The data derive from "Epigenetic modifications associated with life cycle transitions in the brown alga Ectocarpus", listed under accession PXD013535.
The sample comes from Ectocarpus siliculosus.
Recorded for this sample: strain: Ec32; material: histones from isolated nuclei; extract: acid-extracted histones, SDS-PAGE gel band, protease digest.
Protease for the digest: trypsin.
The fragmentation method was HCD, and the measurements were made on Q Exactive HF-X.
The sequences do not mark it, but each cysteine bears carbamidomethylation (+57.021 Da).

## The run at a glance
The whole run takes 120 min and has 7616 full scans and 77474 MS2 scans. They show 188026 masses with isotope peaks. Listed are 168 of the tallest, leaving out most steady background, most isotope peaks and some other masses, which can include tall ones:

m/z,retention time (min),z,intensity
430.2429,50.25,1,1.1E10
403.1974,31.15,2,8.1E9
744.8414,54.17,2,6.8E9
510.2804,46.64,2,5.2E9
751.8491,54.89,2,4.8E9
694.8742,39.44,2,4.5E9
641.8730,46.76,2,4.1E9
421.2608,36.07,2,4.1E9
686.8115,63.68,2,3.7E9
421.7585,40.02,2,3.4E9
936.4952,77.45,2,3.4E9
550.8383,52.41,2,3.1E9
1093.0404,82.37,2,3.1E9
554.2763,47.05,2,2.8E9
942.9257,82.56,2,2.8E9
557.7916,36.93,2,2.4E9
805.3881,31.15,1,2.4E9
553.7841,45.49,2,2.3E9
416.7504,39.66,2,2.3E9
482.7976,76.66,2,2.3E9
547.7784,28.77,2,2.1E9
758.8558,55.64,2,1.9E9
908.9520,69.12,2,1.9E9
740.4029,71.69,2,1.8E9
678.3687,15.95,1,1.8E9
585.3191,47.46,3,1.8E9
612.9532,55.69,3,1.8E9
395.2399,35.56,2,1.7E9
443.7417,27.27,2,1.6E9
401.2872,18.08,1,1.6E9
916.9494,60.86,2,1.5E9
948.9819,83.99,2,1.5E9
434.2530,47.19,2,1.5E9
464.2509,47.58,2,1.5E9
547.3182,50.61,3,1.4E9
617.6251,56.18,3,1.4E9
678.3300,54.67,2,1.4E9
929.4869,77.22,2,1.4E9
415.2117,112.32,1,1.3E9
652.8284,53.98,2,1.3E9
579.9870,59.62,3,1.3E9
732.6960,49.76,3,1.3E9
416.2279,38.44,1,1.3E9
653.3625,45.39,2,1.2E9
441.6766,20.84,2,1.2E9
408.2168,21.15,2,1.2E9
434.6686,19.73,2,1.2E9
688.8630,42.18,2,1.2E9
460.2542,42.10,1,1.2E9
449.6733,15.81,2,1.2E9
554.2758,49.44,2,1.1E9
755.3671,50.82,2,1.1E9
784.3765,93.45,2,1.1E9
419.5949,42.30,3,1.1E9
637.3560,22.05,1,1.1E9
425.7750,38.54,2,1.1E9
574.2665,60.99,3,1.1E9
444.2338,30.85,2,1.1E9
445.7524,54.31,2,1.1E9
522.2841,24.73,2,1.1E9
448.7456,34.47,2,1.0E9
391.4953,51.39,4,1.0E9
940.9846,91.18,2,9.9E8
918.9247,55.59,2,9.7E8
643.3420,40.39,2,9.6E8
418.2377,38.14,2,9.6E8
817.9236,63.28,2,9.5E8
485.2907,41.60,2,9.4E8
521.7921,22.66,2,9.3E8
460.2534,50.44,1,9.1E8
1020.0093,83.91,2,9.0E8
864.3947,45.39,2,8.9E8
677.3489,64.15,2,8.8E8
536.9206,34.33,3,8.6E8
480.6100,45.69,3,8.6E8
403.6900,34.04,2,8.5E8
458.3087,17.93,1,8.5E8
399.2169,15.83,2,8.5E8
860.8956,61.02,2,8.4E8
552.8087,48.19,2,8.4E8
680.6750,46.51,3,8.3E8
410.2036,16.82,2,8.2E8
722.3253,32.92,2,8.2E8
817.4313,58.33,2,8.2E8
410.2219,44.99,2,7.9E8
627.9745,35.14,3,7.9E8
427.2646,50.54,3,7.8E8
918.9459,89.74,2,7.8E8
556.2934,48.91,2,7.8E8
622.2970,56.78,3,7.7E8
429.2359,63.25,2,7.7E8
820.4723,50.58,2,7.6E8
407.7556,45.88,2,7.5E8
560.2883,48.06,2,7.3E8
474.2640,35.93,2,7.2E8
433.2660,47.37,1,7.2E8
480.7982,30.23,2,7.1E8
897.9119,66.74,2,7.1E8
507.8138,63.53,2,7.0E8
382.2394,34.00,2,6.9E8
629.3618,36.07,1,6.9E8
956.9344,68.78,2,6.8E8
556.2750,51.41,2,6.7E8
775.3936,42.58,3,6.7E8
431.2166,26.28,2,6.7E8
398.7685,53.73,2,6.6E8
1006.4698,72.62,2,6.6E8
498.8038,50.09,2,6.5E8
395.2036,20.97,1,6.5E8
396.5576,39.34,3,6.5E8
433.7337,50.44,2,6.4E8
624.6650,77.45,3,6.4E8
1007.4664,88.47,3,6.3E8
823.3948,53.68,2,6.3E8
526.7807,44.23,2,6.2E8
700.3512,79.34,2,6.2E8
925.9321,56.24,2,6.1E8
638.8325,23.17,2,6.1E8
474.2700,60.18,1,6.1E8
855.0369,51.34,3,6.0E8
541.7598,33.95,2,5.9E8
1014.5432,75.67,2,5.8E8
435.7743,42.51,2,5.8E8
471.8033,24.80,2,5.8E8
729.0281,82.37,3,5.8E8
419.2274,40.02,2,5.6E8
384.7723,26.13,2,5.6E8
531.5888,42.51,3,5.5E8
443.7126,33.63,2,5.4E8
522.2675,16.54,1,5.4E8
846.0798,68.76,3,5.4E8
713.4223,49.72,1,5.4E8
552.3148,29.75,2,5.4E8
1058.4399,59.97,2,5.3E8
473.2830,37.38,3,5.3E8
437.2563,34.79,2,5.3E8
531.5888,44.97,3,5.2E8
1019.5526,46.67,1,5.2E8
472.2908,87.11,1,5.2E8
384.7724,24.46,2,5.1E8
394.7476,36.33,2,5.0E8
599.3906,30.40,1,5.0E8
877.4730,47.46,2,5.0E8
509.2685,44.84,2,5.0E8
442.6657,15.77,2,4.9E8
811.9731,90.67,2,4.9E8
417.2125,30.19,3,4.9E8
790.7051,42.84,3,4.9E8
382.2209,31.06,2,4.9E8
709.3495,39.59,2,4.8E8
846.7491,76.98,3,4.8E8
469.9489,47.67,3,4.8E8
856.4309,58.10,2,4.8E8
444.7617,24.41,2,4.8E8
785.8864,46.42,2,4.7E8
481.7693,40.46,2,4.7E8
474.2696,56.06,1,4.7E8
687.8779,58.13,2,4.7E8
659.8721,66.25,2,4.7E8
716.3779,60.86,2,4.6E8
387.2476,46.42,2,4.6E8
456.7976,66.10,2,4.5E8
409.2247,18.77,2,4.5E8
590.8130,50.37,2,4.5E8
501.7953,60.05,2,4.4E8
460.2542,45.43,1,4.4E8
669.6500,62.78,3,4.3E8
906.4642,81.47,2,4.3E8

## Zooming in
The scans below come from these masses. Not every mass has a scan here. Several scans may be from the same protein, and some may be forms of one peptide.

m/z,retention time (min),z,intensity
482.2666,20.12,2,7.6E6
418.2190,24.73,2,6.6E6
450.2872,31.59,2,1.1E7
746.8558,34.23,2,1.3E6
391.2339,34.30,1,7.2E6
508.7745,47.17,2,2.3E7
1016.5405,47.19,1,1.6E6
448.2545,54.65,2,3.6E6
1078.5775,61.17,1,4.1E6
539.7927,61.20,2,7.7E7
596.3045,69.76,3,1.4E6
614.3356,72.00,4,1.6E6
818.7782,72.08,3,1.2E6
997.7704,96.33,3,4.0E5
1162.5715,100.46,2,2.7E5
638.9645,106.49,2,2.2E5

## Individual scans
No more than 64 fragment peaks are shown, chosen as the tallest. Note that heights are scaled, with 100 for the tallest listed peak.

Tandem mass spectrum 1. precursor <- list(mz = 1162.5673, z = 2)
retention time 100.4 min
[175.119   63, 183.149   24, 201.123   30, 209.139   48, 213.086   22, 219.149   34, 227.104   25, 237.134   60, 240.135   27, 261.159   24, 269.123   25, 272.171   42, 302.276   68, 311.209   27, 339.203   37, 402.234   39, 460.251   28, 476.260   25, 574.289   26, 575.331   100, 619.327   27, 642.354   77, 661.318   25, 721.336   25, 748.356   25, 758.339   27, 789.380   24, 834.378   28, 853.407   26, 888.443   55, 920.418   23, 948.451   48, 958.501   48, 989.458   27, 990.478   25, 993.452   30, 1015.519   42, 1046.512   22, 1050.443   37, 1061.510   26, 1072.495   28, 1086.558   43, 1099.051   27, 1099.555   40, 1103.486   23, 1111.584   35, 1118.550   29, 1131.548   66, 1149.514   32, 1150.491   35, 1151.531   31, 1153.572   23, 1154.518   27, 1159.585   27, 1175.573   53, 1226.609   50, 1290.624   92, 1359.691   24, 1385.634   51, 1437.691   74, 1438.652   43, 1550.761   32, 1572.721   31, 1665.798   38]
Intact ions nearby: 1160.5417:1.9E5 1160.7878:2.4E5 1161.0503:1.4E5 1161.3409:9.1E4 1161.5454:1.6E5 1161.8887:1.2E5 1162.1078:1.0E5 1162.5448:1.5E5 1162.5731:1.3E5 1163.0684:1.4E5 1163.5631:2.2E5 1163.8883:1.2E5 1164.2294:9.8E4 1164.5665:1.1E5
Peak annotations: no ion series assigned
ID: not identified

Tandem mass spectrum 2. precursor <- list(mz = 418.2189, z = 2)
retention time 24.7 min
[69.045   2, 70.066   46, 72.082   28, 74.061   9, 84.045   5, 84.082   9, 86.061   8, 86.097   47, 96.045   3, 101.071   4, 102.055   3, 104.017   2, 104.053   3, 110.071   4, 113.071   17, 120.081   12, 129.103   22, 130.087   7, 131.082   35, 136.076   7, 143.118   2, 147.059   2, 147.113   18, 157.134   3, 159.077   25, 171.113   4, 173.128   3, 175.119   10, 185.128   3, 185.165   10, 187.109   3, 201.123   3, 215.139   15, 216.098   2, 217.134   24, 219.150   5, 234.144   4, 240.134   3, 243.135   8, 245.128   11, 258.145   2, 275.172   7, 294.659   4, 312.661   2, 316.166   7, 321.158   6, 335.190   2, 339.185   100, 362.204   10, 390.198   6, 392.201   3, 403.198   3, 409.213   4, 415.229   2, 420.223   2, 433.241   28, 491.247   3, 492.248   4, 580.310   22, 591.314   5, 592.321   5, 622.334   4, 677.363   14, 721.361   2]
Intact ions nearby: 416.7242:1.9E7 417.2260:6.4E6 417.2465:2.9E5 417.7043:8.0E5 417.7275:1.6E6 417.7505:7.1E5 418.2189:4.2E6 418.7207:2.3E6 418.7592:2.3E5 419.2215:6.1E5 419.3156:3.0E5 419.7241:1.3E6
Peak annotations: y(1)+ +K 147.11, y(2)+ +Q 275.17, y(3)+ +S 362.20, y(4)+ +A 433.24, y(5)+ +F 580.31, y(6)+ +P 677.36, y(6)++ 339.19, b(2)+ +GT 159.08, b(4)+ +PF 403.20, y(1)-H2O+ 129.10, y(1)-NH3+ 130.09, y(2)-NH3+ 258.15, y(4)-H2O+ 415.23, a(2)+ 131.08, prec-H2O++ 409.21, int. SQ 216.10, int. PF-CO 217.13, int. PF 245.13, int. PFA 316.17, P immonium 70.07, T immonium 74.06, Q-NH3 immonium 84.05, K-NH3 immonium 84.08, Q immonium 101.07, F immonium 120.08
ID: GTPFASQK
ID confidence: 99%
Competing matches: none

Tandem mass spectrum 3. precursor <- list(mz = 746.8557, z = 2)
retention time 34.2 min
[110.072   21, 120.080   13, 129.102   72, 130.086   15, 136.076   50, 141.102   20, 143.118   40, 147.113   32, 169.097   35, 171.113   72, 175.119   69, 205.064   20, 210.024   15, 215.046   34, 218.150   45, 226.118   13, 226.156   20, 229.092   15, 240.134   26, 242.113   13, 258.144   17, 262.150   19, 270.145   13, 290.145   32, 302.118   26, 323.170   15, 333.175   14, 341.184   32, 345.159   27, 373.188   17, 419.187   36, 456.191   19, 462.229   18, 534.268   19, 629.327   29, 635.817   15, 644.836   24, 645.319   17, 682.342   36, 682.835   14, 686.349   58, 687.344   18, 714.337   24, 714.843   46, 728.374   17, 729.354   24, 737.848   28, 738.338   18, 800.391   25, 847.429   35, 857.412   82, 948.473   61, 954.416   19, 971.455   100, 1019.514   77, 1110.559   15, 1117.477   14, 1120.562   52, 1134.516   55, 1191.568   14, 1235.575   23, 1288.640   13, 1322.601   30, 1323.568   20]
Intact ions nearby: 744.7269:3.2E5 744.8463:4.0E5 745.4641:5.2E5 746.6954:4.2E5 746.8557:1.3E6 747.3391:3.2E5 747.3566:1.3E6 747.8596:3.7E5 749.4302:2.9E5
Peak annotations: y(1)+ +R 175.12, y(2)+ +S 262.15, y(4)+ +AE 462.23, y(8)+ 847.43, y(9)+ +T 948.47, y(10)+ +A 1019.51, y(11)+ +T 1120.56, y(13)+ +PA 1288.64, y(13)++ 644.84, b(2)+ +M(ox)G 205.06, b(3)+ +P 302.12, y(3)-H2O+ 373.19, y(6)-NH3+ 629.33, y(13)-H2O++ 635.82, b(5)-H2O+ 456.19, prec-H2O++ 737.85, prec-NH3++ 738.34, int. GPA 226.12, int. PAT 270.15, int. PATA 341.18
ID: M(ox)GPATATSNALAESR
ID confidence: 99%
Competing matches: none

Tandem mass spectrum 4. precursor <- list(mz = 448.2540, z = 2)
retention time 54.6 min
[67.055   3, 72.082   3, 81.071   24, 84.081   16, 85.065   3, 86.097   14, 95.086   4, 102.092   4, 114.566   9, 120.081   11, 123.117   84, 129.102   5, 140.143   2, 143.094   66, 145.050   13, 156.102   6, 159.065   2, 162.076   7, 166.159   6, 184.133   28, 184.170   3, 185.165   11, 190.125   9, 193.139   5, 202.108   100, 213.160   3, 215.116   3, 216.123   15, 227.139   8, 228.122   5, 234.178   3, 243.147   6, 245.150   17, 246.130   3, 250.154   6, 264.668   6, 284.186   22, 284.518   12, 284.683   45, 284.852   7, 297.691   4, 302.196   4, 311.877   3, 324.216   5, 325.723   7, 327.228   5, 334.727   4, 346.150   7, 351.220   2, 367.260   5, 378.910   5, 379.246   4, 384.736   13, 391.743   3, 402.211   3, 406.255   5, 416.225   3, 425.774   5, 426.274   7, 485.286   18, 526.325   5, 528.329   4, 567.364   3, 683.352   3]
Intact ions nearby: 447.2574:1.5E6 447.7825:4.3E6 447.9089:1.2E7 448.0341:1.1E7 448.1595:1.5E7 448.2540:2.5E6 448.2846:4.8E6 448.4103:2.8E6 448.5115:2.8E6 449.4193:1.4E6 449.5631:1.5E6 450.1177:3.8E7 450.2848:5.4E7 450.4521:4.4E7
Peak annotations: no ion series assigned
ID: no reliable match

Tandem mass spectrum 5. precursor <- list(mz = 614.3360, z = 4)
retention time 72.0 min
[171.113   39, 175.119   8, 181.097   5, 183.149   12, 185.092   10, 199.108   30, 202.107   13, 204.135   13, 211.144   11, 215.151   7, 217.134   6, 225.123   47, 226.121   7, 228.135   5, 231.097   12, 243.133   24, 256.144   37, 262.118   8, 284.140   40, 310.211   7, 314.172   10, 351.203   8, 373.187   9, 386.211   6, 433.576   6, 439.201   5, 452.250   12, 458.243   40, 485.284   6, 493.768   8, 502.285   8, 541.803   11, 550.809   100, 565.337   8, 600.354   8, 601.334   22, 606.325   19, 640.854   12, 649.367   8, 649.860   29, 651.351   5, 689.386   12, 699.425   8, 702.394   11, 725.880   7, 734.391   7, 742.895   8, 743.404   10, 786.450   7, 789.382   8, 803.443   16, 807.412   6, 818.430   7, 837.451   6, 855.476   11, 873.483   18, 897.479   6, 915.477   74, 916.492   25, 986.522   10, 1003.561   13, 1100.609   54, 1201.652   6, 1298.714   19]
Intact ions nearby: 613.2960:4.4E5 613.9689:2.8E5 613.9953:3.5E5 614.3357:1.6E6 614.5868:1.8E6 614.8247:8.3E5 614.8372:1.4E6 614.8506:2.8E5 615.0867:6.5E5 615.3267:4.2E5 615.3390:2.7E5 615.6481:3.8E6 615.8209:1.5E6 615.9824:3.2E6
Peak annotations: y(2)+ +GK 204.14, y(3)+ +F 351.20, y(4)+ +T 452.25, y(5)+ +L 565.34, y(6)+ +H 702.39, y(7)+ +T 803.44, y(9)+ +SL 1003.56, y(9)++ 502.29, y(10)+ +P 1100.61, y(10)++ 550.81, y(11)+ +T 1201.65, y(11)++ 601.33, y(12)+ +P 1298.71, y(12)++ 649.86, y(12)+++ 433.58, y(13)++ +W 742.90, b(2)+ +FN 262.12, b(5)+ +KPI 600.35, b(6)+ +V 699.43, b(7)+ +S 786.45, b(8)+ +S 873.48, y(9)-NH3+ 986.52, y(9)-NH3++ 493.77, y(10)-H2O++ 541.80, y(12)-H2O++ 640.85, y(13)-NH3++ 734.39, b(3)-NH3+ 373.19, b(8)-H2O+ 855.48, int. PT-CO 171.11, int. PT-H2O 181.10, int. PI-CO 183.15, int. SP 185.09, int. PT 199.11, int. PI 211.14, int. PW-CO 256.14, int. PW 284.14, int. PIV 310.21, int. PSLTHL 649.37
ID: FNKPIVSSPWPTPSLTHLTFGK
ID confidence: 99%
Competing matches: none

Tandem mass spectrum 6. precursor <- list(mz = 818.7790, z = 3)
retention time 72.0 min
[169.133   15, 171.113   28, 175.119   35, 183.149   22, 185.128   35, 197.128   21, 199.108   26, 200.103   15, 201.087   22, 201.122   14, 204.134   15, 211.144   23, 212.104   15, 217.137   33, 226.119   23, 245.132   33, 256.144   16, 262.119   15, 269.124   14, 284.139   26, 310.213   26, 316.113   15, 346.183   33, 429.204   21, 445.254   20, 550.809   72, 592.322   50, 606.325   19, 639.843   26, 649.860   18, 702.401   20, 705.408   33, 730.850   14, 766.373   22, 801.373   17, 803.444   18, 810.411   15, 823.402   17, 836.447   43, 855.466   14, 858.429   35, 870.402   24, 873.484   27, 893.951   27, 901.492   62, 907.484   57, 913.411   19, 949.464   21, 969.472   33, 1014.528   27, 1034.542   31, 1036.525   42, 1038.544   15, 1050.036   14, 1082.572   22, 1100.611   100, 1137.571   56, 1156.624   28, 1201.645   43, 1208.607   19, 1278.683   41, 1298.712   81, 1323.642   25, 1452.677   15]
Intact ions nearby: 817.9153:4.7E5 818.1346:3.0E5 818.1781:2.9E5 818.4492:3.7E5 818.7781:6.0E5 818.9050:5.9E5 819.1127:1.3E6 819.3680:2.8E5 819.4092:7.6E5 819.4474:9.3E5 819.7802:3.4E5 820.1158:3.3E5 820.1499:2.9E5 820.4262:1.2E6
Same neutral mass as scan 5, in a different charge state and at about the same time. The peaks in common include that scan's b(8)+, y(2)+, y(6)+, y(7)+, y(10)+, y(10)++, y(12)+ and y(12)++.
Peak annotations: y(2)+ +GK 204.13, y(6)+ 702.40, y(7)+ +T 803.44, y(10)+ +PSL 1100.61, y(10)++ 550.81, y(12)+ +PT 1298.71, y(12)++ 649.86, b(2)+ +FN 262.12, b(8)+ 873.48, b(10)+ +PW 1156.62, y(11)-H2O++ 592.32, b(8)-H2O+ 855.47, int. PIV 310.21
ID: FNKPIVSSPWPTPSLTHLTFGK
ID confidence: 90%
Competing matches: none

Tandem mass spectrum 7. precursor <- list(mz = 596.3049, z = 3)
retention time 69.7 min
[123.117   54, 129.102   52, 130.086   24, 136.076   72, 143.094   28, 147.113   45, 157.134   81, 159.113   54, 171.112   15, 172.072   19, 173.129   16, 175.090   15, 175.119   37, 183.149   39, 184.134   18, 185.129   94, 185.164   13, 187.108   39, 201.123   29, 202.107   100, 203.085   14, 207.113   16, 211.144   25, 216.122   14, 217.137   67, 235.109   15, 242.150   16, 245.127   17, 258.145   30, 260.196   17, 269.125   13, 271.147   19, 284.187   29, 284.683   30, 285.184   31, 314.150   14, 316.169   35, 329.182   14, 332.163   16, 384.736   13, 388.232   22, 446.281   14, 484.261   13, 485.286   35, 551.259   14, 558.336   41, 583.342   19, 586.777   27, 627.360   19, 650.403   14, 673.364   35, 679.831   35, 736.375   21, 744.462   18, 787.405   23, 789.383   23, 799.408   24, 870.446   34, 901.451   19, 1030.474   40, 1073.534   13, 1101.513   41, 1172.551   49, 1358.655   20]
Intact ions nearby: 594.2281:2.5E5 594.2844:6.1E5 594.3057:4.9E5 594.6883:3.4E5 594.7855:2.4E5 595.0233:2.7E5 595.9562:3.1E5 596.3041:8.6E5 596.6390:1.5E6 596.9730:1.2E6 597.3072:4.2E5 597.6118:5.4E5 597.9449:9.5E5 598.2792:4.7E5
Peak annotations: y(1)+ +K 147.11, y(2)+ +I 260.20, y(3)+ +W 446.28, y(4)+ +H 583.34, y(6)+ +SE 799.41, y(7)+ +A 870.45, y(8)+ +C 1030.47, y(9)+ +A 1101.51, y(9)++ 551.26, y(10)+ +A 1172.55, y(10)++ 586.78, y(12)+ +SV 1358.66, y(12)++ 679.83, y(13)++ +I 736.38, b(2)+ +LA 185.13, b(3)+ +M 316.17, y(1)-H2O+ 129.10, y(1)-NH3+ 130.09, a(2)+ 157.13, int. VAA 242.15, int. SVA 258.15, int. SVAA 329.18, int. MIS 332.16
ID: LAMISVAACASEHWIK
ID confidence: 99%
Competing matches: none

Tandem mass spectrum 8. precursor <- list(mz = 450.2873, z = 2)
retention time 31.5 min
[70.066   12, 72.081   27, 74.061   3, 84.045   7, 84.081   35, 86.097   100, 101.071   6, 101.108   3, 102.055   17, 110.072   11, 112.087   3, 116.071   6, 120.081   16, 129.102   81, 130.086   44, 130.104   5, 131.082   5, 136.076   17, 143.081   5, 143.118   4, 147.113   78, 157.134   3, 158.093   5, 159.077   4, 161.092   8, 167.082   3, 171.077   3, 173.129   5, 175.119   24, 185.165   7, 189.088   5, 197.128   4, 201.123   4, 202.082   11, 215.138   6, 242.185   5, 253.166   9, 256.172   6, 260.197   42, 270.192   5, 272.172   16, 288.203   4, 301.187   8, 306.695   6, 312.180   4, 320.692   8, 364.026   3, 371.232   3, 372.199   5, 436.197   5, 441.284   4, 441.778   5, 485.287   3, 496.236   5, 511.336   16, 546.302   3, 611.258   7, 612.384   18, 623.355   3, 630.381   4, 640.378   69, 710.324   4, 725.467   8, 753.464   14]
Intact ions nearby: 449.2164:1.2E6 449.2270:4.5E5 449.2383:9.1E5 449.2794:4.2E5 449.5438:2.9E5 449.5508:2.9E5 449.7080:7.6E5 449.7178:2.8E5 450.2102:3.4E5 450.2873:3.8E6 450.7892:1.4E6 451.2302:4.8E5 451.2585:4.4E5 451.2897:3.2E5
Peak annotations: y(1)+ +K 147.11, y(2)+ +L 260.20, y(5)+ +LQE 630.38, b(2)+ +LR 270.19, b(4)+ +LQ 511.34, b(4)++ 256.17, b(5)+ +E 640.38, b(5)++ 320.69, b(6)+ +L 753.46, y(1)-H2O+ 129.10, y(1)-NH3+ 130.09, y(2)-H2O+ 242.19, y(3)-H2O+ 371.23, b(2)-NH3+ 253.17, b(5)-NH3+ 623.36, b(5)-NH3++ 312.18, a(5)+ 612.38, a(6)+ 725.47, prec-H2O++ 441.28, prec-NH3++ 441.78, E-H2O immonium 84.05, K-NH3 immonium 84.08, L/I immonium 86.10, Q immonium 101.07, K immonium 101.11, E immonium 102.06, R-NH3 immonium 112.09
ID: LRLQELK
ID confidence: 30%
Competing matches: none

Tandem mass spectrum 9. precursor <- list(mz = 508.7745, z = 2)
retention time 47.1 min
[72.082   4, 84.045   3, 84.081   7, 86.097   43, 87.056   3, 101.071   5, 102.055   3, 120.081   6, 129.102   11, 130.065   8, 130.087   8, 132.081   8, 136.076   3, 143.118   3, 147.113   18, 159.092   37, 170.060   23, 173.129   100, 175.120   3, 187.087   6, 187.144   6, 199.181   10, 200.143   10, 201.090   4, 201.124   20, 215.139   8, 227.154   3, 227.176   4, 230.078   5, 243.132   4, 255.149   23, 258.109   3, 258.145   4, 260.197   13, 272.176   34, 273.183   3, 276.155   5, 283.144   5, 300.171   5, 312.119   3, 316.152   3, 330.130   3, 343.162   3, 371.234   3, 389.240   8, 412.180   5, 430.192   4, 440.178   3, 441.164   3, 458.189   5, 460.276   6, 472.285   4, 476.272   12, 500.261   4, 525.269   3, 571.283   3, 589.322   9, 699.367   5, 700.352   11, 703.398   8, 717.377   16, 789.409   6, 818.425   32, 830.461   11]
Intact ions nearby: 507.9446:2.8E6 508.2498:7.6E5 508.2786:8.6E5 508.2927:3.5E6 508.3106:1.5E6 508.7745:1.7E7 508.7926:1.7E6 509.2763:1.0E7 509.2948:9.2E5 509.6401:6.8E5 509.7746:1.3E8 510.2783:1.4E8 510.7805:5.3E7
Peak annotations: y(1)+ +K 147.11, y(2)+ +I 260.20, y(3)+ +E 389.24, y(4)+ +A 460.28, y(5)+ +E 589.32, y(6)+ +Q 717.38, y(7)+ +L 830.46, b(2)+ +WL 300.17, y(1)-H2O+ 129.10, y(1)-NH3+ 130.09, y(6)-H2O+ 699.37, y(6)-NH3+ 700.35, a(2)+ 272.18, prec-NH3++ 500.26, int. EAE-H2O 312.12, int. EAE 330.13, int. QEAE 458.19, E-H2O immonium 84.05, K-NH3 immonium 84.08, L/I immonium 86.10, Q immonium 101.07, E immonium 102.06, W immonium 159.09
ID: WLQEAEIK
ID confidence: 99%
Competing matches: none

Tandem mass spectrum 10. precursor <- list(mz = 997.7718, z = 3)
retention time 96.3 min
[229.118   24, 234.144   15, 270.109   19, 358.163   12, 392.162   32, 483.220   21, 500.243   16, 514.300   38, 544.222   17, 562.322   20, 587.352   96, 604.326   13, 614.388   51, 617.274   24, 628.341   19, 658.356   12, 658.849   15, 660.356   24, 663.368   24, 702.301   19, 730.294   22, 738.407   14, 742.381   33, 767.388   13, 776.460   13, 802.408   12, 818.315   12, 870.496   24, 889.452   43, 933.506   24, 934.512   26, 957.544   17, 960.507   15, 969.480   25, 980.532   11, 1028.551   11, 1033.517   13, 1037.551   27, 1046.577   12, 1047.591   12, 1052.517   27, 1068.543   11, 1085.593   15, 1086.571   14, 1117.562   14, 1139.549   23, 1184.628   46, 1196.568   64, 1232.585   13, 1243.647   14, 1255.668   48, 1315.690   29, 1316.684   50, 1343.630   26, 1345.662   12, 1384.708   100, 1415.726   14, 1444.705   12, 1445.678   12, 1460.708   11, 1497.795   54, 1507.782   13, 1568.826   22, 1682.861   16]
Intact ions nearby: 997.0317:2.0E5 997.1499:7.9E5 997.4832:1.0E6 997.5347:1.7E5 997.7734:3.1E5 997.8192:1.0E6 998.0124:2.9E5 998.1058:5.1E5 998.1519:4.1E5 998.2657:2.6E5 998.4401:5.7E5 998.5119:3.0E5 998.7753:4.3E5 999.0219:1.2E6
Peak annotations: y(4)+ 514.30, y(5)+ +N 628.34, y(6)+ +N 742.38, y(7)+ +F 889.45, y(8)+ +Y 1052.52, y(9)+ +S 1139.55, y(10)+ +G 1196.57, y(11)+ +F 1343.63, y(12)+ +T 1444.71, b(2)+ +VE 229.12, b(3)+ +E 358.16, b(5)+ +AD 544.22, b(6)+ +W 730.29
ID: VEEADWPDSLEEM(ox)TFGSYFNNPIER
ID confidence: 99%
Competing matches: none

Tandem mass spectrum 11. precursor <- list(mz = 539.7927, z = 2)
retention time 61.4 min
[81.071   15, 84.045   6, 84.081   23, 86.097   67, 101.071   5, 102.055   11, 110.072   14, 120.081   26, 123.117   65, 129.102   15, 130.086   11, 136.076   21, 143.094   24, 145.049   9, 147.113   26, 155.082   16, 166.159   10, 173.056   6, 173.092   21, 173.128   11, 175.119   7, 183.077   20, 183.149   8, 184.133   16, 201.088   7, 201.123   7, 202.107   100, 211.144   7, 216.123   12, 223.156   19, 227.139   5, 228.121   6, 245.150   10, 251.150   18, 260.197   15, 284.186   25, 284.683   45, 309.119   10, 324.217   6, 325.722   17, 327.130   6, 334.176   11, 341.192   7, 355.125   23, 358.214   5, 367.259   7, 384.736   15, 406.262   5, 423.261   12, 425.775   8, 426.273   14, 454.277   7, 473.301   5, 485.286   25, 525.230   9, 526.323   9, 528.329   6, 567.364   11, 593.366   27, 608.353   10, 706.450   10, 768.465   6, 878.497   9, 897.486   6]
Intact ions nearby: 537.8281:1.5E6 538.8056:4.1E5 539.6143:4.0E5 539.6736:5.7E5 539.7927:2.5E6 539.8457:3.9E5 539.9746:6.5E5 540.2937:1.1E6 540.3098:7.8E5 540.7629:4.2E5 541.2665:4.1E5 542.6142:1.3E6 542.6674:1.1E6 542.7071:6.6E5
Peak annotations: y(1)+ +K 147.11, y(2)+ +L 260.20, y(3)+ +Y 423.26, y(5)+ +GL 593.37, y(6)+ +L 706.45, y(8)+ +GD 878.50, b(2)+ +EA 201.09, y(1)-H2O+ 129.10, y(1)-NH3+ 130.09, b(2)-H2O+ 183.08, b(4)-H2O+ 355.13, b(6)-H2O+ 525.23, a(1)+ 102.06, a(2)+ 173.09, int. GLY 334.18, E-H2O immonium 84.05, K-NH3 immonium 84.08, L/I immonium 86.10, Y immonium 136.08
ID: EAGDLGLYLK
ID confidence: 99%
Competing matches: none

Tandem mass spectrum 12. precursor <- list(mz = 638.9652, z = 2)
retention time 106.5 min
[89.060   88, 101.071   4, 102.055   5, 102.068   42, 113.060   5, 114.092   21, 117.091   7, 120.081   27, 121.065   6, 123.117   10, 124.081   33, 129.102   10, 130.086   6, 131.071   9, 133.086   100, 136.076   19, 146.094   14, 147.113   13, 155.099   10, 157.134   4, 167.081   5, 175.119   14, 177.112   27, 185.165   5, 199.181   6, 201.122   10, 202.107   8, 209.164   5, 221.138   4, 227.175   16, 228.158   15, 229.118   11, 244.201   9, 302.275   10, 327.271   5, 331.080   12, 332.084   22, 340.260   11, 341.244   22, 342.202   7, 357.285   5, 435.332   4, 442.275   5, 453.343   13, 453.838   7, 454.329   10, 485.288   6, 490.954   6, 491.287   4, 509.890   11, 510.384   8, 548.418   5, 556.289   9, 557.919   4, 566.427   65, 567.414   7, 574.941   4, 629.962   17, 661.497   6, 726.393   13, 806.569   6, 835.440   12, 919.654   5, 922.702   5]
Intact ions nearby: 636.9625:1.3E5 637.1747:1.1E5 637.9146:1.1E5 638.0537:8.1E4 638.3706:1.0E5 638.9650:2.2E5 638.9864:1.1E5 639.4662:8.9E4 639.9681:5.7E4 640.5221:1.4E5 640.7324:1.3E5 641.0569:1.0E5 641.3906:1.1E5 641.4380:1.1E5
Peak annotations: no ion series assigned
ID: unidentified

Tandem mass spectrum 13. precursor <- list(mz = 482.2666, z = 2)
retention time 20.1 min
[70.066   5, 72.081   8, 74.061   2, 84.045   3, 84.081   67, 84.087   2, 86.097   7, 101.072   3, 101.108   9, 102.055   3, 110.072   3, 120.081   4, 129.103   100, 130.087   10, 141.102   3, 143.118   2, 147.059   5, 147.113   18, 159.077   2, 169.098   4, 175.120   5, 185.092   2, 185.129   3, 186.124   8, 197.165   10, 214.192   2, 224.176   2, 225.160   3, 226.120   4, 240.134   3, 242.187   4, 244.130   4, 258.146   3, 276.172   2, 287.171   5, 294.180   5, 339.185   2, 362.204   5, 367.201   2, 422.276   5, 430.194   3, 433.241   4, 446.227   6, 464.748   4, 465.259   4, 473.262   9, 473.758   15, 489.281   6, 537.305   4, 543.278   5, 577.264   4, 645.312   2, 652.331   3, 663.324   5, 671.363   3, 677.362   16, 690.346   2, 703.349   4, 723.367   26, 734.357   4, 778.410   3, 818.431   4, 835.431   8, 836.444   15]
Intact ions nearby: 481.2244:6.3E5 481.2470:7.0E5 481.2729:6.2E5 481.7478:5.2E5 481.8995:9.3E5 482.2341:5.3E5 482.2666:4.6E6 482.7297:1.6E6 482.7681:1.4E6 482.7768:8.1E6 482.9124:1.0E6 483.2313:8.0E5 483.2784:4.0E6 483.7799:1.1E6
Relative to scan 2, the neutral mass is about 128.10 Da heavier. The peaks in common include that scan's y(1)+, y(3)+, y(4)+, y(6)+ and y(6)++. Shifted by that mass: scan 2's b(2)+ to 287.17 (b(3)+ here).
Peak annotations: y(1)+ +K 147.11, y(3)+ +SQ 362.20, y(4)+ +A 433.24, y(6)+ +PF 677.36, y(6)++ 339.19, y(7)+ +T 778.41, y(8)+ +G 835.43, b(2)+ +KG 186.12, b(3)+ +T 287.17, y(1)-H2O+ 129.10, y(1)-NH3+ 130.09, y(2)-NH3+ 258.15, b(2)-NH3+ 169.10, b(4)-NH3+ 367.20, a(1)+ 101.11, prec-H2O++ 473.26, prec-NH3++ 473.76, P immonium 70.07, T immonium 74.06, Q-NH3 immonium 84.05, K-NH3 immonium 84.08, Q immonium 101.07, F immonium 120.08
ID: KGTPFASQK
ID confidence: 99%
Competing matches: none
Probable co-eluting peptide: KIADDKFK, 2+, precursor 482.78. Ions: b(2)+ 242.19, y(2)+ 294.18, y(3)+ 422.28, y(4)+ 537.31, b(5)+ 543.28, y(5)+ 652.33, y(6)+ 723.37

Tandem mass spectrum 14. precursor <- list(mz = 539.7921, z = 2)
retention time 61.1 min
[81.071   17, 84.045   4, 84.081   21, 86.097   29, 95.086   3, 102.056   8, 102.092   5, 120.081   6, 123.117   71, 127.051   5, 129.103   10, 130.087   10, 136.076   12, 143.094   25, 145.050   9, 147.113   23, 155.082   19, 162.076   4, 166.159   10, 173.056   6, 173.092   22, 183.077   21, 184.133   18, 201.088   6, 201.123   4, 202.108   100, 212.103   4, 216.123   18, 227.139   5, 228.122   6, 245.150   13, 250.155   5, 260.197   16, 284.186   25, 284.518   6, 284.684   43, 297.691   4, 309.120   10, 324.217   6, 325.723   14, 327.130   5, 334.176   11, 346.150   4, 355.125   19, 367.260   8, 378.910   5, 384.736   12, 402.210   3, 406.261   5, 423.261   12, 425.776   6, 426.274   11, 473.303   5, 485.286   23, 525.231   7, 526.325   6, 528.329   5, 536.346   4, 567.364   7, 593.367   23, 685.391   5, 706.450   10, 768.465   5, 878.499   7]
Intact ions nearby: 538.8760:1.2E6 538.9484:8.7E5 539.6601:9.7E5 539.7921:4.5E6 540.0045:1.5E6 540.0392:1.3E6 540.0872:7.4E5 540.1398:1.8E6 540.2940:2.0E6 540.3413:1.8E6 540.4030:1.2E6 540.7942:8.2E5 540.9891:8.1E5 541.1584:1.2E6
Same precursor as scan 11 and at about the same time. The peaks in common include that scan's b(2)+, y(1)+, y(2)+, y(3)+, y(5)+, y(6)+ and y(8)+.
Peak annotations: y(1)+ +K 147.11, y(2)+ +L 260.20, y(3)+ +Y 423.26, y(4)+ +L 536.35, y(5)+ +G 593.37, y(6)+ +L 706.45, y(8)+ +GD 878.50, b(2)+ +EA 201.09, y(1)-H2O+ 129.10, y(1)-NH3+ 130.09, b(2)-H2O+ 183.08, b(4)-H2O+ 355.13, b(6)-H2O+ 525.23, a(1)+ 102.06, a(2)+ 173.09, int. GLY 334.18, E-H2O immonium 84.05, K-NH3 immonium 84.08, L/I immonium 86.10, Y immonium 136.08
ID: EAGDLGLYLK
ID confidence: 99%
Competing matches: none

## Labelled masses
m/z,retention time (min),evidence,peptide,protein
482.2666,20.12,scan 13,KGTPFASQK,rps11
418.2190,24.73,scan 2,GTPFASQK,rps11
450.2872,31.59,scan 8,LRLQELK (only a guess),"LHCP8, if the peptide is right"
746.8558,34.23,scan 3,M(ox)GPATATSNALAESR,Uncharacterized protein (D8LQX8)
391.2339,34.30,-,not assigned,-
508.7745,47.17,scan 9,WLQEAEIK,LHCP8
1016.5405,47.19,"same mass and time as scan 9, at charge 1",WLQEAEIK,LHCP8
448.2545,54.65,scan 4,not assigned,-
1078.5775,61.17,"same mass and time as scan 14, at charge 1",EAGDLGLYLK,LHCP8
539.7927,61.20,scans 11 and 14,EAGDLGLYLK,LHCP8
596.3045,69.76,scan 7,LAMISVAACASEHWIK,LHCP8
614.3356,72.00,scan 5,FNKPIVSSPWPTPSLTHLTFGK,Uncharacterized protein (D8LQX8)
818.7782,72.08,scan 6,FNKPIVSSPWPTPSLTHLTFGK,Uncharacterized protein (D8LQX8)
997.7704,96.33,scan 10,VEEADWPDSLEEM(ox)TFGSYFNNPIER,Uncharacterized protein (D8LQX8)
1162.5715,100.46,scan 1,not assigned,-
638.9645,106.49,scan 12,not assigned,-

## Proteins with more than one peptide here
- Scans 2 and 13: 2 peptides of Small ribosomal subunit protein uS11c (rps11, D1J732). These scans cover residues 50-58 of its 123 residues.
- Scans 3, 5, 6 and 10: 3 peptides of Uncharacterized protein (Esi_0061_0046, D8LQX8). These scans cover residues 815-829, 984-1008 and 1068-1089 of its 1211 residues.
- Scans 7, 9, 11 and 14: 3 peptides of Light harvesting complex protein (LHCP8, D7G0D5). These scans cover residues 81-88, 161-170 and 190-205 of its 216 residues. Scan 8 may belong here too.